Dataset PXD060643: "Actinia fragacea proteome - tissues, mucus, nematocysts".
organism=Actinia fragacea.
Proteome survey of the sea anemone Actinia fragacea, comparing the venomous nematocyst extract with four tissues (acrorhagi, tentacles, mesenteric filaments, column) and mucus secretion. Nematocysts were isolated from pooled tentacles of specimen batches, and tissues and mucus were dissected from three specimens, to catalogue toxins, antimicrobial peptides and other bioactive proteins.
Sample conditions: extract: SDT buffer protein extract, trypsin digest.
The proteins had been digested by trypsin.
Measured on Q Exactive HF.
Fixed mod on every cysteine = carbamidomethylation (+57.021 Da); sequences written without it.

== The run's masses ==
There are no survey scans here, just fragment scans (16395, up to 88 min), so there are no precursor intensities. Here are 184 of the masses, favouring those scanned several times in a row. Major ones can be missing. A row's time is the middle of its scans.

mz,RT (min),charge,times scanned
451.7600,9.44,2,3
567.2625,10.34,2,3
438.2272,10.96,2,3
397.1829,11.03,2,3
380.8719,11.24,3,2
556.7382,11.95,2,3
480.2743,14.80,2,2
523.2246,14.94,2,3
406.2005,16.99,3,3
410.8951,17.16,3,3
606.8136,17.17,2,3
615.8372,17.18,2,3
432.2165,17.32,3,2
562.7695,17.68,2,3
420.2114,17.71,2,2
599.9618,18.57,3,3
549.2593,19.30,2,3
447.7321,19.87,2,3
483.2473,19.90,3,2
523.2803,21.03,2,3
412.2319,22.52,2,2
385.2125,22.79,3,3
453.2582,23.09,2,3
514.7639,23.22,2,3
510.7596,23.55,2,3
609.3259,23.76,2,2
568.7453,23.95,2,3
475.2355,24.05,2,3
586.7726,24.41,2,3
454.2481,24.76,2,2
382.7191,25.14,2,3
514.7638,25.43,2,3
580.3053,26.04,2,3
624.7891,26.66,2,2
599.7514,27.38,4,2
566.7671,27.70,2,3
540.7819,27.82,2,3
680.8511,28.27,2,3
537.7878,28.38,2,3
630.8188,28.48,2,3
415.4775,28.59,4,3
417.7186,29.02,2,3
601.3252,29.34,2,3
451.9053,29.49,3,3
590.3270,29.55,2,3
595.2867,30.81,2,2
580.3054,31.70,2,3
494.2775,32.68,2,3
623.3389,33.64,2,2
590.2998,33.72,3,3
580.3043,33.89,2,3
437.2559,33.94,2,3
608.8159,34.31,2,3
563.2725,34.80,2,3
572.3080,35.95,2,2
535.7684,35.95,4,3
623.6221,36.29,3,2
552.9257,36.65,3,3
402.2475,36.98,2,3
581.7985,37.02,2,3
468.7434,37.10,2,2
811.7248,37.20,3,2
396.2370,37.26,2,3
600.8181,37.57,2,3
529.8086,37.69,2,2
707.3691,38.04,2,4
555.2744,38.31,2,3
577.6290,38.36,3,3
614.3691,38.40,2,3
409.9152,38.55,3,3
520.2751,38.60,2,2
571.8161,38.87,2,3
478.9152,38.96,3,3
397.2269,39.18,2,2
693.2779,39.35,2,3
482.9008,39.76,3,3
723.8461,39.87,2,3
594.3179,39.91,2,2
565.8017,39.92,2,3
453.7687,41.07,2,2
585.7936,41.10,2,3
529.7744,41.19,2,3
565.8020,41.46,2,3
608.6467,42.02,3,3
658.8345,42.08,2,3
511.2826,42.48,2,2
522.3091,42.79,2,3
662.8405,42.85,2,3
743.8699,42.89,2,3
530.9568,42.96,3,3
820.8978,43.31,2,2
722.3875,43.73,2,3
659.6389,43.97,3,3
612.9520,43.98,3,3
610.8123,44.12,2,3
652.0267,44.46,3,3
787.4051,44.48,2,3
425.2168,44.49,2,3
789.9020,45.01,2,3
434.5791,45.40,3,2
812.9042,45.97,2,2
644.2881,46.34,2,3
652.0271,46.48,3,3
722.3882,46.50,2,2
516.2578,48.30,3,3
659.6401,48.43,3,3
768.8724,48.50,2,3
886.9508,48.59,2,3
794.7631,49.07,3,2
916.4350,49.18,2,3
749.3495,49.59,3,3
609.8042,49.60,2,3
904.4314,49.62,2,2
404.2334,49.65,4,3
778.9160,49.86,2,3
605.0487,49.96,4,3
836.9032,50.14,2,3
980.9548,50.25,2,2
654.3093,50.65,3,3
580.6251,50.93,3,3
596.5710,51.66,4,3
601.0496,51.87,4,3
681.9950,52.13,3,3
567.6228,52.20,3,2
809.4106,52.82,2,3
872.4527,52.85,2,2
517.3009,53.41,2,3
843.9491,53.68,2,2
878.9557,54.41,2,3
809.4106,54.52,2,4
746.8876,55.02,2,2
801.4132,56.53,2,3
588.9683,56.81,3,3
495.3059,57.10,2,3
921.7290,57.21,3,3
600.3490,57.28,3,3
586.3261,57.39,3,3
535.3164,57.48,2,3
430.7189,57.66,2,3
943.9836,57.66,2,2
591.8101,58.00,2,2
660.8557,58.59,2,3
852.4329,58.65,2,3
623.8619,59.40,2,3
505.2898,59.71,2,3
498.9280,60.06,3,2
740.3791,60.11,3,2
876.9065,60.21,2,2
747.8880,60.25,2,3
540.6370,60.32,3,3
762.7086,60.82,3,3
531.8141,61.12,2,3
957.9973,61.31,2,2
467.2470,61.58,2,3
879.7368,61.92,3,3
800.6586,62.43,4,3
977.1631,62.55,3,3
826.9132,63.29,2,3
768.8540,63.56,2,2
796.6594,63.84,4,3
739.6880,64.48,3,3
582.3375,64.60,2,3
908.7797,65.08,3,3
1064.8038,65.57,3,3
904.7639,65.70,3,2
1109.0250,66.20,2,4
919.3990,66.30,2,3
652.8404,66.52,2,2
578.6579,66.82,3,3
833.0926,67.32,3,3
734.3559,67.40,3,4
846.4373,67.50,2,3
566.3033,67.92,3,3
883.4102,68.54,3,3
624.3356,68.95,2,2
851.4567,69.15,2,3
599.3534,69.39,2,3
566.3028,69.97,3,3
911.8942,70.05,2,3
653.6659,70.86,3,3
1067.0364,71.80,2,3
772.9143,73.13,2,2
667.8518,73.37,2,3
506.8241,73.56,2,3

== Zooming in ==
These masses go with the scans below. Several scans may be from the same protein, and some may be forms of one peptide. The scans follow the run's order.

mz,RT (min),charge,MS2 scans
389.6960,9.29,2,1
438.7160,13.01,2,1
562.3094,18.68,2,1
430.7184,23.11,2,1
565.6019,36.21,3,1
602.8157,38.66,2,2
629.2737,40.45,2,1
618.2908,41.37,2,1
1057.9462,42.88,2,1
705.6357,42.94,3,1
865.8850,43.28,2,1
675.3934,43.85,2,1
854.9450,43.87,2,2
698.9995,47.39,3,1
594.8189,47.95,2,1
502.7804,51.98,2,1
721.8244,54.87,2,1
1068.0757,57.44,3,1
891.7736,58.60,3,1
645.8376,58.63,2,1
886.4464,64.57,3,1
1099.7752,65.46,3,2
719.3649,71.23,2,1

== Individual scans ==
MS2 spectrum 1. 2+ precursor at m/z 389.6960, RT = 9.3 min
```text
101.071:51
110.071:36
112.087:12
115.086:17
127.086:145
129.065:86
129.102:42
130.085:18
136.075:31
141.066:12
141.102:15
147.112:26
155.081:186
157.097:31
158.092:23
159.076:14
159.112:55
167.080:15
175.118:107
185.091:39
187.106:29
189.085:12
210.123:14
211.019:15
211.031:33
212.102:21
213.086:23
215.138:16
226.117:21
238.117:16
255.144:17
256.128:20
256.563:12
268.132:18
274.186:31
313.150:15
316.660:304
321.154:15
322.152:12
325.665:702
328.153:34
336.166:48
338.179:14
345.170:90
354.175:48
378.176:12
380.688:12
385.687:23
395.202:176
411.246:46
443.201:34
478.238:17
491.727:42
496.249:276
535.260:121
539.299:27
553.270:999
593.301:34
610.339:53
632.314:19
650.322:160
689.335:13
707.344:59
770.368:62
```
Interpretation: AGPGTGYR
Probability correct: 0.99
Peak annotations: {"a_2": 101.071, "R-NH3 immonium": 112.087, "int(GP-CO)": 127.086, "b_2": 129.065, "Y immonium": 136.075, "int(GT-H2O)": 141.066, "int(GP)": 155.081, "y_1-NH3": 158.092, "int(GT)": 159.076, "y_1": 175.118, "int(GPG)": 212.102, "b_3": 226.117, "int(PGT-H2O)": 238.117, "int(PGT)": 256.128, "y_5-H2O++": 268.132, "int(GPGT)": 313.150, "y_6-H2O++": 316.660, "y_2-NH3": 321.154, "y_6++": 325.665, "y_2": 338.179, "y_7-H2O++": 345.170, "y_7++": 354.175, "y_3-NH3": 378.176, "prec-H2O++": 380.688, "y_3": 395.202, "y_4-H2O": 478.238, "y_4": 496.249, "y_5-H2O": 535.260, "y_5": 553.270, "y_6-H2O": 632.314, "y_6": 650.322, "y_7-H2O": 689.335, "y_7": 707.344}

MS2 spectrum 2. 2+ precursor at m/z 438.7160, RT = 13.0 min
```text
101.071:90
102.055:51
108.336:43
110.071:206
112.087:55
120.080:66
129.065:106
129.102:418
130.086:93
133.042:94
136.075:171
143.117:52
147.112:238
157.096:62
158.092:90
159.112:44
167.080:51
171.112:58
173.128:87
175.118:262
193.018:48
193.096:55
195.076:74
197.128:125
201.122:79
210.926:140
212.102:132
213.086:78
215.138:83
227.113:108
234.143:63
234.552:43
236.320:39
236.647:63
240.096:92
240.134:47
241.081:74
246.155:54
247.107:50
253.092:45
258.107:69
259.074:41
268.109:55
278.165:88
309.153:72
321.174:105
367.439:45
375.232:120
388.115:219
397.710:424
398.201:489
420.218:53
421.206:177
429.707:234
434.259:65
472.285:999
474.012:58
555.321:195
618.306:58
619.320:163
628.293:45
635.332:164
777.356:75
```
Interpretation: QEM[Oxidation]PSIR
Probability correct: 0.95
Peak annotations: {"a_1": 101.071, "E immonium": 102.055, "R-NH3 immonium": 112.087, "y_1-NH3": 158.092, "y_1": 175.118, "y_4++": 236.647, "b_2-H2O": 240.096, "b_2-NH3": 241.081, "b_2": 258.107, "y_3": 375.232, "b_3-NH3": 388.115, "prec-H2O++": 429.707, "y_4": 472.285, "y_5-CH4SO": 555.321, "y_5": 619.320}

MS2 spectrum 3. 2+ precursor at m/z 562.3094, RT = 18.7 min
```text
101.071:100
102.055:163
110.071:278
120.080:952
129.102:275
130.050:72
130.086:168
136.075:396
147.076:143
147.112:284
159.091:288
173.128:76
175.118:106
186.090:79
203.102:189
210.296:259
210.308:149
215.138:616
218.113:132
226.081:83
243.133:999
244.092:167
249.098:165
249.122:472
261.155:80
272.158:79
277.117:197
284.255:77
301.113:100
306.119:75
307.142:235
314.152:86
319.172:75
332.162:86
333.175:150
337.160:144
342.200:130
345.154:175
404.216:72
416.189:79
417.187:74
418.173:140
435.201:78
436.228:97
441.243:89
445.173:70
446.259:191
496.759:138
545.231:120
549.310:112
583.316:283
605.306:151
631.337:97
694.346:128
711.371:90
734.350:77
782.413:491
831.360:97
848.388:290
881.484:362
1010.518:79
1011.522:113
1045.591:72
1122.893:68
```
Interpretation: LEVAQHLGEK
Probability correct: 0.99
Peak annotations: {"Q immonium": 101.071, "E immonium": 102.055, "H immonium": 110.071, "y_1-H2O": 129.102, "y_1-NH3": 130.086, "y_1": 147.112, "a_2": 215.138, "b_2": 243.133, "y_3": 333.175, "int(AQH)": 337.160, "b_3": 342.200, "int(VAQH)": 436.228, "y_8++": 441.243, "y_4": 446.259, "y_9-H2O++": 496.759, "y_5": 583.316, "y_6-NH3": 694.346, "y_6": 711.371, "y_7": 782.413, "y_8": 881.484, "y_9": 1010.518}

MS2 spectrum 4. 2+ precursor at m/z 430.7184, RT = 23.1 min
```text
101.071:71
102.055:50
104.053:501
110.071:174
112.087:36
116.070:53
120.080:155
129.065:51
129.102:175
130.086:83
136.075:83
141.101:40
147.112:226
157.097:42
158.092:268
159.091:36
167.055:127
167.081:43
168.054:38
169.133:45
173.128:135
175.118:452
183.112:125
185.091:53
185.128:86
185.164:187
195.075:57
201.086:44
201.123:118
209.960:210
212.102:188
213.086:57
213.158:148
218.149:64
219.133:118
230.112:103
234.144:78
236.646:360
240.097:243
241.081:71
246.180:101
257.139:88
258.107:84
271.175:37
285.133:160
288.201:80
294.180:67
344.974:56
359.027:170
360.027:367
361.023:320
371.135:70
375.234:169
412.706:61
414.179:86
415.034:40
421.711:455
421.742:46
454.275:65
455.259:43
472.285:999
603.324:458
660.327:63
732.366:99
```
Against scan 2, this peptide measures about 16.00 Da lighter. The peaks in common include that scan's b_2, y_1, y_3, y_4 and y_4++. Moved by the same mass: that scan's y_5 to 603.324.
Interpretation: QEMPSIR
Probability correct: 0.99
Peak annotations: {"a_1": 101.071, "E immonium": 102.055, "M immonium": 104.053, "R-NH3 immonium": 112.087, "int(PS-CO)": 157.097, "y_1-NH3": 158.092, "int(PS-H2O)": 167.081, "int(SI-CO)": 173.128, "y_1": 175.118, "int(SI-H2O)": 183.112, "int(PS)": 185.091, "int(SI)": 201.123, "a_2": 230.112, "y_4++": 236.646, "b_2-H2O": 240.097, "b_2-NH3": 241.081, "b_2": 258.107, "y_2-NH3": 271.175, "y_2": 288.201, "b_3-H2O": 371.135, "y_3": 375.234, "prec-H2O++": 421.711, "y_4-H2O": 454.275, "y_4-NH3": 455.259, "y_4": 472.285, "y_5": 603.324, "y_6": 732.366}

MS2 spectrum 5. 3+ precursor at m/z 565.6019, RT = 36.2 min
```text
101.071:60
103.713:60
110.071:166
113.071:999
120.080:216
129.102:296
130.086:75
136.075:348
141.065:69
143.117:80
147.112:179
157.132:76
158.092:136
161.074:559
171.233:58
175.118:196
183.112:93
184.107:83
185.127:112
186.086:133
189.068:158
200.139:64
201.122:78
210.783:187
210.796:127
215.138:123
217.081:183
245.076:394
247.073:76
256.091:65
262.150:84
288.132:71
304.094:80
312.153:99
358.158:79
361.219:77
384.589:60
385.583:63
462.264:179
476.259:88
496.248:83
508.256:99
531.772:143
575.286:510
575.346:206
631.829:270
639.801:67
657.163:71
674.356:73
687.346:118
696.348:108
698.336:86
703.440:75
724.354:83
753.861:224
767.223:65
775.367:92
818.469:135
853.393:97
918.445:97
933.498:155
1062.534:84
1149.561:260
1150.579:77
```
Interpretation: GMDELSEDDKLTVSR
Probability correct: 0.99
Peak annotations: {"y_1-NH3": 158.092, "a_2": 161.074, "y_1": 175.118, "b_2": 189.068, "y_2": 262.150, "b_3": 304.094, "int(DEL)": 358.158, "y_3": 361.219, "y_4": 462.264, "y_9++": 531.772, "y_10++": 575.286, "y_5": 575.346, "y_11++": 631.829, "y_12-H2O++": 687.346, "y_12++": 696.348, "y_6": 703.440, "y_13++": 753.861, "y_7": 818.469, "y_8": 933.498, "y_9": 1062.534, "y_10": 1149.561}

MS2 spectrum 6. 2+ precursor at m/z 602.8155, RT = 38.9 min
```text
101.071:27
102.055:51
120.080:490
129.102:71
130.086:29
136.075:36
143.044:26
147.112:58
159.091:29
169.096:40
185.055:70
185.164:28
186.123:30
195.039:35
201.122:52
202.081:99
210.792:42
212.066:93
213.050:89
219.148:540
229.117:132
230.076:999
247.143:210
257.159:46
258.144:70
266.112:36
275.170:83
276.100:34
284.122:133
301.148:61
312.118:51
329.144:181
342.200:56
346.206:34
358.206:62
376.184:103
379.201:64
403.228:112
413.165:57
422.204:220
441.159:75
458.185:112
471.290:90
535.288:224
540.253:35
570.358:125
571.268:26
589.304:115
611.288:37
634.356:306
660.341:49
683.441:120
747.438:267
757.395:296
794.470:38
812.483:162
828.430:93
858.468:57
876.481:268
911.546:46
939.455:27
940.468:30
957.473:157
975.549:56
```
Interpretation: DNVEIVLM[Oxidation]QK
Probability correct: 0.99
Peak annotations: {"Q immonium": 101.071, "E immonium": 102.055, "y_1-H2O": 129.102, "y_1-NH3": 130.086, "y_1": 147.112, "int(VE-CO)": 201.122, "a_2": 202.081, "b_2-H2O": 212.066, "b_2-NH3": 213.050, "int(VE)": 229.117, "b_2": 230.076, "y_2-H2O": 257.159, "y_2-NH3": 258.144, "y_2": 275.170, "int(M[Oxidation]Q)": 276.100, "a_3": 301.148, "b_3-NH3": 312.118, "b_3": 329.144, "int(VEI)": 342.200, "y_3-CH4SO": 358.206, "y_3": 422.204, "b_4-NH3": 441.159, "b_4": 458.185, "y_4-CH4SO": 471.290, "y_4": 535.288, "y_5-CH4SO": 570.358, "b_5": 571.268, "y_5": 634.356, "y_6-CH4SO": 683.441, "y_6": 747.438, "y_7-CH4SO": 812.483, "y_7-H2O": 858.468, "y_7": 876.481, "y_8-CH4SO": 911.546, "y_8": 975.549}

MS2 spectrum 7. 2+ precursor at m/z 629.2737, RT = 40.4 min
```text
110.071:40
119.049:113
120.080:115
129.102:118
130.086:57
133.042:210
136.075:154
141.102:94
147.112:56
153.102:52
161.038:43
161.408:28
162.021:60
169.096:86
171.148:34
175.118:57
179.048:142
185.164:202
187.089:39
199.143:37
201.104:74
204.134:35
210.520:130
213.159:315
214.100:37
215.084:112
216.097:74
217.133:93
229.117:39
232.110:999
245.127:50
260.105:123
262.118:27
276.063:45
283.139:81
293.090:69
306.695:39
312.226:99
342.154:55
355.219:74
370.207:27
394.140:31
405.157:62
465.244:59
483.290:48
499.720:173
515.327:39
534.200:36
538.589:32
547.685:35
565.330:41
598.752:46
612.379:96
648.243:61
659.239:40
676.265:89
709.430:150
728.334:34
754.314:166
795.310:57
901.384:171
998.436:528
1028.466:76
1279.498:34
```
Interpretation: CVPFCENFGK
Probability correct: 0.99
Peak annotations: {"F immonium": 120.080, "y_1-H2O": 129.102, "y_1-NH3": 130.086, "a_1": 133.042, "y_1": 147.112, "y_2": 204.134, "int(PF-CO)": 217.133, "a_2": 232.110, "int(PF)": 245.127, "b_2": 260.105, "int(NF)": 262.118, "int(PFC)": 405.157, "y_4": 465.244, "y_8++": 499.720, "int(PFCE)": 534.200, "int(PFCEN)": 648.243, "y_6": 754.314, "int(PFCENF)": 795.310, "y_7": 901.384, "y_8": 998.436}

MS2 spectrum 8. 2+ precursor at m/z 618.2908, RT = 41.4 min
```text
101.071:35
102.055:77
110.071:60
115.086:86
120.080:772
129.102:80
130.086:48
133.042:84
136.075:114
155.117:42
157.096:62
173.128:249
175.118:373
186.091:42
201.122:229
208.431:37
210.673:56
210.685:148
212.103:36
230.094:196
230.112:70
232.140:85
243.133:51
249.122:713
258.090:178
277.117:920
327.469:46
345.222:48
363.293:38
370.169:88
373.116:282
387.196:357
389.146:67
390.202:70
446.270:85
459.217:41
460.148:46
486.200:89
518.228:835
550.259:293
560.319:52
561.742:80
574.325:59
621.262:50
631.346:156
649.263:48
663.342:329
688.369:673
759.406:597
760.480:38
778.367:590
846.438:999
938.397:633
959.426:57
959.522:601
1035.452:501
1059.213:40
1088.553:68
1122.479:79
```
Interpretation: ISPCDLYPDR
Probability correct: 0.99
Peak annotations: {"C(cam) immonium": 133.042, "Y immonium": 136.075, "a_2": 173.128, "y_1": 175.118, "b_2": 201.122, "y_3-NH3": 370.169, "int(PCD)": 373.116, "y_3": 387.196, "int(CDL)": 389.146, "int(SPCD)": 460.148, "int(PCDL)": 486.200, "y_8++": 518.228, "y_4": 550.259, "y_9++": 561.742, "int(PCDLY)": 649.263, "y_5": 663.342, "y_6": 778.367, "y_7": 938.397, "y_8": 1035.452, "y_9": 1122.479}

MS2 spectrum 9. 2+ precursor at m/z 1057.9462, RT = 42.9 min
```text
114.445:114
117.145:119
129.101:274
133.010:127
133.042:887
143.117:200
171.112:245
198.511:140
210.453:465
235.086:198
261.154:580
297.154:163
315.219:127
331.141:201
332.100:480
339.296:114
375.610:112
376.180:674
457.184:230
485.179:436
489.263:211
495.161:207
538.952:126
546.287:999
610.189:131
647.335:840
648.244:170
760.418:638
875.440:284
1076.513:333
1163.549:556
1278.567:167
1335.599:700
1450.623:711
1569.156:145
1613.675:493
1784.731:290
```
Interpretation: GLCGNYDGDSSNDLTGLDNK
Probability correct: 0.99
Peak annotations: {"y_1-H2O": 129.101, "C(cam) immonium": 133.042, "a_2": 143.117, "b_2": 171.112, "y_2": 261.154, "b_3": 331.141, "int(CGN)": 332.100, "y_3": 376.180, "b_5-NH3": 485.179, "y_4": 489.263, "int(CGNY)": 495.161, "y_5": 546.287, "y_6": 647.335, "b_6-NH3": 648.244, "y_7": 760.418, "y_8": 875.440, "y_10": 1076.513, "y_11": 1163.549, "y_12": 1278.567, "y_13": 1335.599, "y_14": 1450.623, "y_15": 1613.675, "y_17": 1784.731}

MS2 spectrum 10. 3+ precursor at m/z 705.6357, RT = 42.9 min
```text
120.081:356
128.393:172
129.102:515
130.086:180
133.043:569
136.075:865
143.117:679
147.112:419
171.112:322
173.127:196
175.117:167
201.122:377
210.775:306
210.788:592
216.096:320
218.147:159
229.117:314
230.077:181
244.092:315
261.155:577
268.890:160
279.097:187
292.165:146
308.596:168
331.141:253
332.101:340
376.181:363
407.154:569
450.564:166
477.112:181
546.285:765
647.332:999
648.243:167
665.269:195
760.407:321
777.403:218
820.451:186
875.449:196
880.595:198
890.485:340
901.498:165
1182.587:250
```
The same neutral mass as scan 9, at another charge and at about the same time. The peaks in common include scan 9's b_2, b_3, y_2, y_3, y_5, y_6 and y_8.
Interpretation: GLCGNYDGDSSNDLTGLDNK
Probability correct: 0.99
Peak annotations: {"y_1-H2O": 129.102, "y_1-NH3": 130.086, "C(cam) immonium": 133.043, "Y immonium": 136.075, "a_2": 143.117, "y_1": 147.112, "b_2": 171.112, "int(DL-CO)": 201.122, "int(DL)": 229.117, "int(ND)": 230.077, "y_2": 261.155, "int(YD)": 279.097, "b_3": 331.141, "int(CGN)": 332.101, "y_3": 376.181, "y_5": 546.285, "y_6": 647.332, "b_6-NH3": 648.243, "b_6": 665.269, "y_8": 875.449}

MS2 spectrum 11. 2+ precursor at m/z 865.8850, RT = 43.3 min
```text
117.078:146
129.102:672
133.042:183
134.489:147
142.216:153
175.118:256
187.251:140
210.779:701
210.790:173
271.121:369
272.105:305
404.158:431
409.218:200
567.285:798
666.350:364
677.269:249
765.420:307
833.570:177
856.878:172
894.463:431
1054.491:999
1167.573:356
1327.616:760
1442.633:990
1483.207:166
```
Interpretation: CKDCLCEVVSAYAR
Probability correct: 0.99
Peak annotations: {"a_1": 133.042, "y_1": 175.118, "b_2-H2O": 271.121, "b_2-NH3": 272.105, "b_3": 404.158, "y_3": 409.218, "y_5": 567.285, "y_6": 666.350, "b_5": 677.269, "y_7": 765.420, "prec-H2O++": 856.878, "y_8": 894.463, "y_9": 1054.491, "y_10": 1167.573, "y_11": 1327.616, "y_12": 1442.633}

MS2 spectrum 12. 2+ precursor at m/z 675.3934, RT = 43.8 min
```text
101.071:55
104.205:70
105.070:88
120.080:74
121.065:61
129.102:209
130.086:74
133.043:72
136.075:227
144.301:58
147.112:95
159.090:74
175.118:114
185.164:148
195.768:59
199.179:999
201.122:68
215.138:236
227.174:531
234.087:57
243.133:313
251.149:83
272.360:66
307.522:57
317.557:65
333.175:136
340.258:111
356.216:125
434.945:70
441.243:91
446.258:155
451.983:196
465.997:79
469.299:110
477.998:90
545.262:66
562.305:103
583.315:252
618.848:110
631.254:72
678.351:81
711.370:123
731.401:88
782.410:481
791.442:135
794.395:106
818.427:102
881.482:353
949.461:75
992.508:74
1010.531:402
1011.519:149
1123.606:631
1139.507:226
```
Against scan 3, this peptide measures about 226.17 Da heavier. The peaks in common include that scan's y_1, y_3, y_4, y_5, y_6, y_7, y_8 and y_8++. Moved by the same mass: that scan's b_2 to 469.299 (b_4 here).
Interpretation: LILEVAQHLGEK
Probability correct: 0.99
Peak annotations: {"Q immonium": 101.071, "y_1-H2O": 129.102, "y_1-NH3": 130.086, "y_1": 147.112, "a_2": 199.179, "int(LE-CO)": 215.138, "b_2": 227.174, "int(LE)": 243.133, "int(HL)": 251.149, "y_3": 333.175, "b_3": 340.258, "int(ILE)": 356.216, "y_8++": 441.243, "y_4": 446.258, "b_4": 469.299, "y_10++": 562.305, "y_5": 583.315, "y_11++": 618.848, "y_6": 711.370, "y_7": 782.410, "y_8": 881.482, "y_9-H2O": 992.508, "y_10": 1123.606}

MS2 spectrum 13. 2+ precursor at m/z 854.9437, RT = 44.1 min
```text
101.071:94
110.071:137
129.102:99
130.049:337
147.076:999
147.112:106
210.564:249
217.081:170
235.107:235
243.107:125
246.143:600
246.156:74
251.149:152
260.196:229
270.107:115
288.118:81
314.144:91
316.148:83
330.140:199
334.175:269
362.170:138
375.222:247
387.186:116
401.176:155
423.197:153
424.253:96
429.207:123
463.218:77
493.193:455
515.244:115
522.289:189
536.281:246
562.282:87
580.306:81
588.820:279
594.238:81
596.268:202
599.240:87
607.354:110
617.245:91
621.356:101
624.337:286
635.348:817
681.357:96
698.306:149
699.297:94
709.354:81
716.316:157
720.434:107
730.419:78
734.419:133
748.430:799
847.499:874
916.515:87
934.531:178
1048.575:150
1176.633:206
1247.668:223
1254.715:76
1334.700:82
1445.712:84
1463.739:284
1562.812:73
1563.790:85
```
Interpretation: no reliable match

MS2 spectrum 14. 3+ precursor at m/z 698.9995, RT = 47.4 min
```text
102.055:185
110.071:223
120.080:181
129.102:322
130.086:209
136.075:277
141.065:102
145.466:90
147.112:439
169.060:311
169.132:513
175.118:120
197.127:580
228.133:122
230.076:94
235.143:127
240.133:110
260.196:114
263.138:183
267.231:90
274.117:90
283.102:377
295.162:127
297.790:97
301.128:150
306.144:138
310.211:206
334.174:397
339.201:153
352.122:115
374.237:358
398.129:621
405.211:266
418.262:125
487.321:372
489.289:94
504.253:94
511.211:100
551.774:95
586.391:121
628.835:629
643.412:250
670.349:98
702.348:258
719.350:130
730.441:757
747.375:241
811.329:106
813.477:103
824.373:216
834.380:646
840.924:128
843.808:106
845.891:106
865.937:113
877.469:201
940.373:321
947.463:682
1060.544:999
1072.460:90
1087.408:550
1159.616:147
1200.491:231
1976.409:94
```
Interpretation: EGNDLYHEM[Oxidation]IM[Oxidation]SGVINLK
Probability correct: 0.99
Peak annotations: {"a_1": 102.055, "H immonium": 110.071, "y_1-H2O": 129.102, "y_1-NH3": 130.086, "Y immonium": 136.075, "y_1": 147.112, "b_2-H2O": 169.060, "int(IN)": 228.133, "int(ND)": 230.076, "y_2": 260.196, "b_3-H2O": 283.102, "int(YH)": 301.128, "y_3": 374.237, "b_4-H2O": 398.129, "y_4": 487.321, "b_5-H2O": 511.211, "y_5": 586.391, "y_6": 643.412, "y_12-CH4SO++": 670.349, "y_12++": 702.348, "y_7": 730.441, "b_7-H2O": 811.329, "y_8-CH4SO": 813.477, "y_8": 877.469, "b_8-H2O": 940.373, "b_9-H2O": 1087.408, "b_10-H2O": 1200.491}

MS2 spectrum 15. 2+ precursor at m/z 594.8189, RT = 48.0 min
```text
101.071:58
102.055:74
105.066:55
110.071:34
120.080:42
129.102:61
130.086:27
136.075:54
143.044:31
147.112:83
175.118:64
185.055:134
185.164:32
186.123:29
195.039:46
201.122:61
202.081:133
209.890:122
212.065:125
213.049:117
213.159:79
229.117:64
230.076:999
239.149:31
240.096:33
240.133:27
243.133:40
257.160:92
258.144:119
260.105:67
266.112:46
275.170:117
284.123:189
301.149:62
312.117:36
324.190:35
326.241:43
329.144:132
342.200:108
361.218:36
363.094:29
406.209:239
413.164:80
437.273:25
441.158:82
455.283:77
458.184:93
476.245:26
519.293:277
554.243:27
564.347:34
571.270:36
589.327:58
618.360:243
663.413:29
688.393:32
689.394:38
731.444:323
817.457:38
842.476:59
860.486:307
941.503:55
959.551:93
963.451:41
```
Against scan 6, the neutral mass is about 15.99 Da lighter. Recurring here: scan 6's b_2, b_3, b_4, b_5, y_1 and y_2. Shifted by that mass: scan 6's y_3 to 406.209, y_4 to 519.293, y_5 to 618.360, y_6 to 731.444, y_7 to 860.486.
Interpretation: DNVEIVLMQK
Probability correct: 0.99
Peak annotations: {"Q immonium": 101.071, "E immonium": 102.055, "y_1-H2O": 129.102, "y_1-NH3": 130.086, "y_1": 147.112, "int(IV-CO)": 185.164, "int(VE-CO)": 201.122, "a_2": 202.081, "b_2-H2O": 212.065, "b_2-NH3": 213.049, "int(IV)": 213.159, "int(VE)": 229.117, "b_2": 230.076, "int(EI)": 243.133, "y_2-H2O": 257.160, "y_2-NH3": 258.144, "int(MQ)": 260.105, "y_2": 275.170, "a_3": 301.149, "b_3-NH3": 312.117, "int(VEI-H2O)": 324.190, "int(IVL)": 326.241, "b_3": 329.144, "int(VEI)": 342.200, "y_3": 406.209, "b_4-NH3": 441.158, "int(EIVL)": 455.283, "b_4": 458.184, "y_4": 519.293, "b_5-NH3": 554.243, "b_5": 571.270, "y_5": 618.360, "y_6": 731.444, "y_7-H2O": 842.476, "y_7": 860.486, "y_8": 959.551}

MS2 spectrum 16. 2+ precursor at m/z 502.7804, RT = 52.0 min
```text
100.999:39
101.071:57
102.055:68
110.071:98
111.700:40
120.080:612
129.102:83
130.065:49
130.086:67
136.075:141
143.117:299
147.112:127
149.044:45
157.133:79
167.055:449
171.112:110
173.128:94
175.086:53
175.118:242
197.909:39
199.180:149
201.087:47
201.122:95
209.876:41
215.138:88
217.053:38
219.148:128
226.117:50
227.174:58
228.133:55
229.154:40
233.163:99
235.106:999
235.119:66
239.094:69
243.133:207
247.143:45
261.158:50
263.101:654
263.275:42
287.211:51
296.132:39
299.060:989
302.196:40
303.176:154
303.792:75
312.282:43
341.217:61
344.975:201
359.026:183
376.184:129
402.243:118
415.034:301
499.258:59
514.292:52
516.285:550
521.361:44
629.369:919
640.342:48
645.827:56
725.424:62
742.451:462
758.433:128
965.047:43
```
Interpretation: DFILNVGAR
Probability correct: 0.99
Peak annotations: {"F immonium": 120.080, "y_1": 175.118, "int(IL-CO)": 199.180, "int(IL)": 227.174, "int(LN)": 228.133, "int(FI-CO)": 233.163, "a_2": 235.106, "int(FI)": 261.158, "b_2": 263.101, "y_3": 303.176, "int(ILN)": 341.217, "b_3": 376.184, "y_4": 402.243, "y_5-NH3": 499.258, "y_5": 516.285, "y_6": 629.369, "y_7-NH3": 725.424, "y_7": 742.451}

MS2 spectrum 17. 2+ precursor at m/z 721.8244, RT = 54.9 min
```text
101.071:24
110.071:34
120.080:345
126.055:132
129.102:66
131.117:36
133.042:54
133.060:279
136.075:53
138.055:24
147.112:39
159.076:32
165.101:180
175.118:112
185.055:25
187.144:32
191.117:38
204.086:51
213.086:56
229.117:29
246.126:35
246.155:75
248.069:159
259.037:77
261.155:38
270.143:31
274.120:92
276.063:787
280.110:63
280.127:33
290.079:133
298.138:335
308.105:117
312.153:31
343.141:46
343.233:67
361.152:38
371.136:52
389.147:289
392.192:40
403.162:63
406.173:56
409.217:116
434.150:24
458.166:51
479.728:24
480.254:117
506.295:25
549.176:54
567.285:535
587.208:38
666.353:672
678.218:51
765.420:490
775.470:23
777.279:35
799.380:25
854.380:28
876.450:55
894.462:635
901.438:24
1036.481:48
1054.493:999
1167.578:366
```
Against scan 11, the neutral mass is about 288.12 Da lighter. The peaks in common include that scan's y_1, y_3, y_5, y_6, y_7, y_8, y_9 and y_10. Moved by the same mass: that scan's b_5 to 389.147 (b_3 here).
Interpretation: DCLCEVVSAYAR
Probability correct: 0.99
Peak annotations: {"C(cam) immonium": 133.042, "Y immonium": 136.075, "int(SA)": 159.076, "y_1": 175.118, "int(EV)": 229.117, "int(CL-CO)": 246.126, "y_2": 246.155, "a_2": 248.069, "int(CL)": 274.120, "b_2": 276.063, "int(CE)": 290.079, "a_3": 361.152, "b_3-H2O": 371.136, "b_3": 389.147, "y_3-NH3": 392.192, "int(LCE)": 403.162, "y_3": 409.217, "int(CLC)": 434.150, "y_4": 480.254, "b_4": 549.176, "y_5": 567.285, "y_6": 666.353, "b_5": 678.218, "y_7": 765.420, "b_6": 777.279, "y_8-H2O": 876.450, "y_8": 894.462, "y_9-H2O": 1036.481, "y_9": 1054.493, "y_10": 1167.578}

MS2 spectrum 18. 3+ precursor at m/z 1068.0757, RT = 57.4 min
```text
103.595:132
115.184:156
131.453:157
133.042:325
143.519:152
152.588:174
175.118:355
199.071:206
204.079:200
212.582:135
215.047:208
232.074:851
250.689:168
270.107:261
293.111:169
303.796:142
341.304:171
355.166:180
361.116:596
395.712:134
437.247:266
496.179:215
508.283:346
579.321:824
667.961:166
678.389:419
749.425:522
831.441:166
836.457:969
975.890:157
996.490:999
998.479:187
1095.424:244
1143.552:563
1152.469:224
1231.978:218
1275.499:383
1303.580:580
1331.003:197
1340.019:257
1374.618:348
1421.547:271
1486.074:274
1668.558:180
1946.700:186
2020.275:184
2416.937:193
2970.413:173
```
Interpretation: ACEYESCLCHEGGDCACFCSAVAAYVR
Probability correct: 0.99
Peak annotations: {"C(cam) immonium": 133.042, "y_1": 175.118, "a_2": 204.079, "b_2": 232.074, "int(EY)": 293.111, "b_3": 361.116, "y_3": 437.247, "y_4": 508.283, "y_5": 579.321, "y_6": 678.389, "y_7": 749.425, "y_8": 836.457, "y_9": 996.490, "y_19++": 1095.424, "y_10": 1143.552, "y_21++": 1231.978, "y_22++": 1275.499, "y_11": 1303.580, "y_23-H2O++": 1331.003, "y_23++": 1340.019, "y_12": 1374.618, "y_24++": 1421.547, "y_25++": 1486.074, "b_14": 1668.558}

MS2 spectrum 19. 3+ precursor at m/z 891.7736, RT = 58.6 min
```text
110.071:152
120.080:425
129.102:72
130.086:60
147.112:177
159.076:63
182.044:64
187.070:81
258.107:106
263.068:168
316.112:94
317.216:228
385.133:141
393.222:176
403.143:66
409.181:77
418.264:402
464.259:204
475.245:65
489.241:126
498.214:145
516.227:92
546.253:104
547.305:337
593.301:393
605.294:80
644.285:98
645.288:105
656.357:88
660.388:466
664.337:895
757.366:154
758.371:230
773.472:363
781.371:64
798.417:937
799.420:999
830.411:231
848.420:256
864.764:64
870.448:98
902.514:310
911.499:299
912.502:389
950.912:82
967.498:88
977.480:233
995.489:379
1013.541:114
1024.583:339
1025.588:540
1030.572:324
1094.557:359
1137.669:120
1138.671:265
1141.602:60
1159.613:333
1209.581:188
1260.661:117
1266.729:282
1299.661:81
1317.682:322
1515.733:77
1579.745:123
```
Interpretation: AAIHAEAPSFVDM[Oxidation]GTEQEILETGIK
Probability correct: 0.99
Peak annotations: {"H immonium": 110.071, "F immonium": 120.080, "y_1-H2O": 129.102, "y_1-NH3": 130.086, "y_1": 147.112, "int(GT)": 159.076, "int(EQ)": 258.107, "int(DM[Oxidation])": 263.068, "y_3": 317.216, "b_4": 393.222, "int(HAEA)": 409.181, "y_4": 418.264, "b_5": 464.259, "b_10-H2O++": 489.241, "int(PSFVD)": 546.253, "y_5": 547.305, "b_6": 593.301, "b_12++": 605.294, "y_6": 660.388, "b_7": 664.337, "y_7": 773.472, "y_14-H2O++": 781.371, "b_9-H2O": 830.411, "b_9": 848.420, "y_8": 902.514, "b_18++": 950.912, "a_10": 967.498, "b_10-H2O": 977.480, "b_10": 995.489, "y_9-NH3": 1013.541, "y_9": 1030.572, "b_11": 1094.557, "y_10-H2O": 1141.602, "y_10": 1159.613, "b_12": 1209.581, "y_11": 1260.661, "y_12-H2O": 1299.661, "y_12": 1317.682, "y_14": 1579.745}
Likely co-fragmented peptide: DAESLQIIIPQNQVGR, charge 2, m/z 890.98; its peaks: b_2 187.070, b_3 316.112, b_4 403.143, b_5 516.227, b_6 644.285, b_7 757.366, y_7 798.417, b_8 870.448, y_8 911.499, y_9 1024.583, y_10 1137.669

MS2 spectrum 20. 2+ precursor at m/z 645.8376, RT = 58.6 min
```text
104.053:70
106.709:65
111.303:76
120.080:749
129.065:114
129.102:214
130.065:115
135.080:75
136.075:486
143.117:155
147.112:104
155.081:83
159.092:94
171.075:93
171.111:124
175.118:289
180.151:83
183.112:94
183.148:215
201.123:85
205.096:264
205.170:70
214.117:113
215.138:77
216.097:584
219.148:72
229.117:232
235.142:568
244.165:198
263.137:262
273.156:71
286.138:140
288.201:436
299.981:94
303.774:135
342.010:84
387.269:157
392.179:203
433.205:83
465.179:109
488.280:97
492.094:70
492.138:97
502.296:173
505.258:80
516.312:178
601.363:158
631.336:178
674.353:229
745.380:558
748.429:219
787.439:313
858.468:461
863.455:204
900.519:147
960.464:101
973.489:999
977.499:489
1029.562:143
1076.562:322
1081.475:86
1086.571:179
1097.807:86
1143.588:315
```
Interpretation: FGIDLNDEVIR
Probability correct: 0.99
Peak annotations: {"F immonium": 120.080, "y_1": 175.118, "b_2": 205.096, "int(GID)": 286.138, "y_2": 288.201, "y_3": 387.269, "b_4": 433.205, "y_4": 516.312, "y_5": 631.336, "y_6": 745.380, "y_7": 858.468, "y_8": 973.489, "y_9": 1086.571, "y_10": 1143.588}

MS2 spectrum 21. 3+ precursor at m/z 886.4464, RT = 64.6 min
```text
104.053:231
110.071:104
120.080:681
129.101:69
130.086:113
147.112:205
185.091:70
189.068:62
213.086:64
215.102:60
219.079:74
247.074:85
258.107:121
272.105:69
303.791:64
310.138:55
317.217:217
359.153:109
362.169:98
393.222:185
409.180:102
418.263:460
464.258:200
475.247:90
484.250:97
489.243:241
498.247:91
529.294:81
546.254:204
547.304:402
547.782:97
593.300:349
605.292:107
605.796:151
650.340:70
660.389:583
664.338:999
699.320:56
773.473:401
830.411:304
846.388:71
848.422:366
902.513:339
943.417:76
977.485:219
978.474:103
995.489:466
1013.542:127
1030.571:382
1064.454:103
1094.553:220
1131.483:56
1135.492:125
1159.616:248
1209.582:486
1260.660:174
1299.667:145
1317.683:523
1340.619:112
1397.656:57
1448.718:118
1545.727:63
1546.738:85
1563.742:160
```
Compared with scan 19, the neutral mass is about 15.98 Da lighter. Shared peaks include scan 19's y_5, y_6, y_7, y_8, y_9, y_10, y_11 and y_12. Shifted by that mass: scan 19's y_14 to 1563.742.
Interpretation: AAIHAEAPSFVDMGTEQEILETGIK
Probability correct: 0.99
Peak annotations: {"M immonium": 104.053, "H immonium": 110.071, "F immonium": 120.080, "y_1-H2O": 129.101, "y_1-NH3": 130.086, "y_1": 147.112, "int(PS)": 185.091, "int(MG)": 189.068, "int(VD)": 215.102, "int(DM-CO)": 219.079, "int(DM)": 247.074, "int(EQ)": 258.107, "y_3": 317.217, "int(TEQ)": 359.153, "int(FVD)": 362.169, "b_4": 393.222, "int(HAEA)": 409.180, "y_4": 418.263, "b_5": 464.258, "b_10-H2O++": 489.243, "b_10++": 498.247, "y_5-H2O": 529.294, "int(PSFVD)": 546.254, "y_5": 547.304, "b_11++": 547.782, "b_6": 593.300, "b_12++": 605.292, "b_12++ M+1": 605.796, "y_12-H2O++": 650.340, "y_6": 660.389, "b_7": 664.338, "b_14++": 699.320, "y_7": 773.473, "b_9-H2O": 830.411, "b_9": 848.422, "y_8": 902.513, "b_10-H2O": 977.485, "b_10": 995.489, "y_9-NH3": 1013.542, "y_9": 1030.571, "b_11": 1094.553, "y_10": 1159.616, "b_12": 1209.582, "y_11": 1260.660, "y_12-H2O": 1299.667, "y_12": 1317.683, "b_13": 1340.619, "y_13": 1448.718, "y_14-H2O": 1545.727, "y_14-H2O M+1": 1546.738, "y_14": 1563.742}

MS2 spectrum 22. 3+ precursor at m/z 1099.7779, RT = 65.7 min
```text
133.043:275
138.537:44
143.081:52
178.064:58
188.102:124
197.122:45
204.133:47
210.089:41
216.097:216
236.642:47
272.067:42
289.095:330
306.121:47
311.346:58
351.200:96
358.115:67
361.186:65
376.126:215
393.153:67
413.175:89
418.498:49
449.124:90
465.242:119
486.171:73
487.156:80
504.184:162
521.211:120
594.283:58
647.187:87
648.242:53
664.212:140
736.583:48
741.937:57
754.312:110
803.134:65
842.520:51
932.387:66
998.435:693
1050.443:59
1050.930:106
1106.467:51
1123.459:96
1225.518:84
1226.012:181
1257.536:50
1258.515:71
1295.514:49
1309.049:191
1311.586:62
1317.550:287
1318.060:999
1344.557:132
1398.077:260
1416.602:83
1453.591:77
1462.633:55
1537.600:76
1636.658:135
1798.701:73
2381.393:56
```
Compared with scan 7, this peptide measures about 2039.78 Da heavier. The peaks in common include scan 7's y_2, y_4, y_6 and y_8.
Interpretation: NTCQCPSGFFGSLCEHASCVPFCENFGK
Probability correct: 0.99
Peak annotations: {"C(cam) immonium": 133.043, "a_2": 188.102, "y_2": 204.133, "b_2": 216.097, "int(CQ)": 289.095, "y_3": 351.200, "b_3-H2O": 358.115, "b_3": 376.126, "int(CQC)": 449.124, "y_4": 465.242, "b_4-H2O": 486.171, "b_4-NH3": 487.156, "b_4": 504.184, "y_5": 594.283, "b_5-NH3": 647.187, "int(PFCEN)": 648.242, "b_5": 664.212, "y_6": 754.312, "y_8": 998.435, "y_19++": 1123.459, "y_21++": 1225.518, "y_21++ M+1": 1226.012, "y_10": 1257.536, "y_23-NH3++": 1309.049, "y_23++": 1317.550, "y_11": 1344.557}

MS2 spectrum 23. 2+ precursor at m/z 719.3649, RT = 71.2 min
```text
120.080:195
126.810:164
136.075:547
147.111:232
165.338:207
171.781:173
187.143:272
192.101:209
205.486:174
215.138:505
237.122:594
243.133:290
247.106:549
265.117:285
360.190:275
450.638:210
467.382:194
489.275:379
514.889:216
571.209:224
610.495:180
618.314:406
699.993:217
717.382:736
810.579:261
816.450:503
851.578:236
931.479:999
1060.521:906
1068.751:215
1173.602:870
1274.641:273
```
Interpretation: YTLEDVVESLNR
Probability correct: 0.99
Peak annotations: {"Y immonium": 136.075, "int(TL-CO)": 187.143, "int(TL)": 215.138, "a_2": 237.122, "int(LE)": 243.133, "b_2-H2O": 247.106, "b_2": 265.117, "b_3-H2O": 360.190, "y_4": 489.275, "y_5": 618.314, "y_6": 717.382, "y_7": 816.450, "y_8": 931.479, "y_9": 1060.521, "y_10": 1173.602, "y_11": 1274.641}

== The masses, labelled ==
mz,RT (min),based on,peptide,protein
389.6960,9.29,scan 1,AGPGTGYR,Lysosome-associated membrane glycoprotein 5 (A0A6P8HQ03)
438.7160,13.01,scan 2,QEM[Oxidation]PSIR,Mucin-5AC-like (A0A6P8HLS4)
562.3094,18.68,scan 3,LEVAQHLGEK,ATP synthase subunit beta (A0A6P8IV21)
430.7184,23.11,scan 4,QEMPSIR,Mucin-5AC-like (A0A6P8HLS4)
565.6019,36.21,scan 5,GMDELSEDDKLTVSR,ATP synthase subunit beta (A0A6P8IV21)
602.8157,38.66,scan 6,DNVEIVLM[Oxidation]QK,Mucin-5AC-like (A0A6P8HLS4)
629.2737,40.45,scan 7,CVPFCENFGK,Mucin-5AC-like (A0A6P8HLS4)
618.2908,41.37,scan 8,ISPCDLYPDR,Mucin-5AC-like (A0A6P8HLS4)
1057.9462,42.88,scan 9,GLCGNYDGDSSNDLTGLDNK,Mucin-5AC-like (A0A6P8HLS4)
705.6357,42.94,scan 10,GLCGNYDGDSSNDLTGLDNK,Mucin-5AC-like (A0A6P8HLS4)
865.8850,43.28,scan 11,CKDCLCEVVSAYAR,Mucin-5AC-like (A0A6P8HLS4)
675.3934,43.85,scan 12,LILEVAQHLGEK,ATP synthase subunit beta (A0A6P8IV21)
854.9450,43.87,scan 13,unassigned,-
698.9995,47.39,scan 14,EGNDLYHEM[Oxidation]IM[Oxidation]SGVINLK,ATP synthase subunit beta (A0A6P8IV21)
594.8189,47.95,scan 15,DNVEIVLMQK,Mucin-5AC-like (A0A6P8HLS4)
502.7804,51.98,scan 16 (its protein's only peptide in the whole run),DFILNVGAR,Formimidoyltransferase-cyclodeaminase (A0A6P8H8H9) (rests on one peptide)
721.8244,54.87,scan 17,DCLCEVVSAYAR,Mucin-5AC-like (A0A6P8HLS4)
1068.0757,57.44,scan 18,ACEYESCLCHEGGDCACFCSAVAAYVR,Mucin-5AC-like (A0A6P8HLS4)
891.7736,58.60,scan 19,AAIHAEAPSFVDM[Oxidation]GTEQEILETGIK,ATP synthase subunit beta (A0A6P8IV21)
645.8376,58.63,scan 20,FGIDLNDEVIR,"NAD(P) transhydrogenase, mitochondrial (A0A6P8IV90)"
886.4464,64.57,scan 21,AAIHAEAPSFVDMGTEQEILETGIK,ATP synthase subunit beta (A0A6P8IV21)
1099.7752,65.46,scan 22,NTCQCPSGFFGSLCEHASCVPFCENFGK,Mucin-5AC-like (A0A6P8HLS4)
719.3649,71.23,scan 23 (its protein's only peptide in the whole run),YTLEDVVESLNR,"Isocitrate dehydrogenase [NAD] subunit, mitochondrial (A0A6P8HMX2) (rests on one peptide)"

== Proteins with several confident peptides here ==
- Scans 2, 4, 6, 7, 8, 9, 10, 11, 15, 17, 18 and 22: 9 peptides of Mucin-5AC-like (LOC116293413, A0A6P8HLS4, Actinia tenebrosa). These scans cover residues 302-329, 634-640, 685-704, 1160-1173, 1453-1462, 1586-1595 and 1627-1653 of its 1848 residues.
- Scans 3, 5, 12, 14, 19 and 21: 5 peptides of ATP synthase subunit beta (LOC116305101, A0A6P8IV21, Actinia tenebrosa). These scans cover residues 123-134, 192-216, 270-287 and 470-484 of its 556 residues.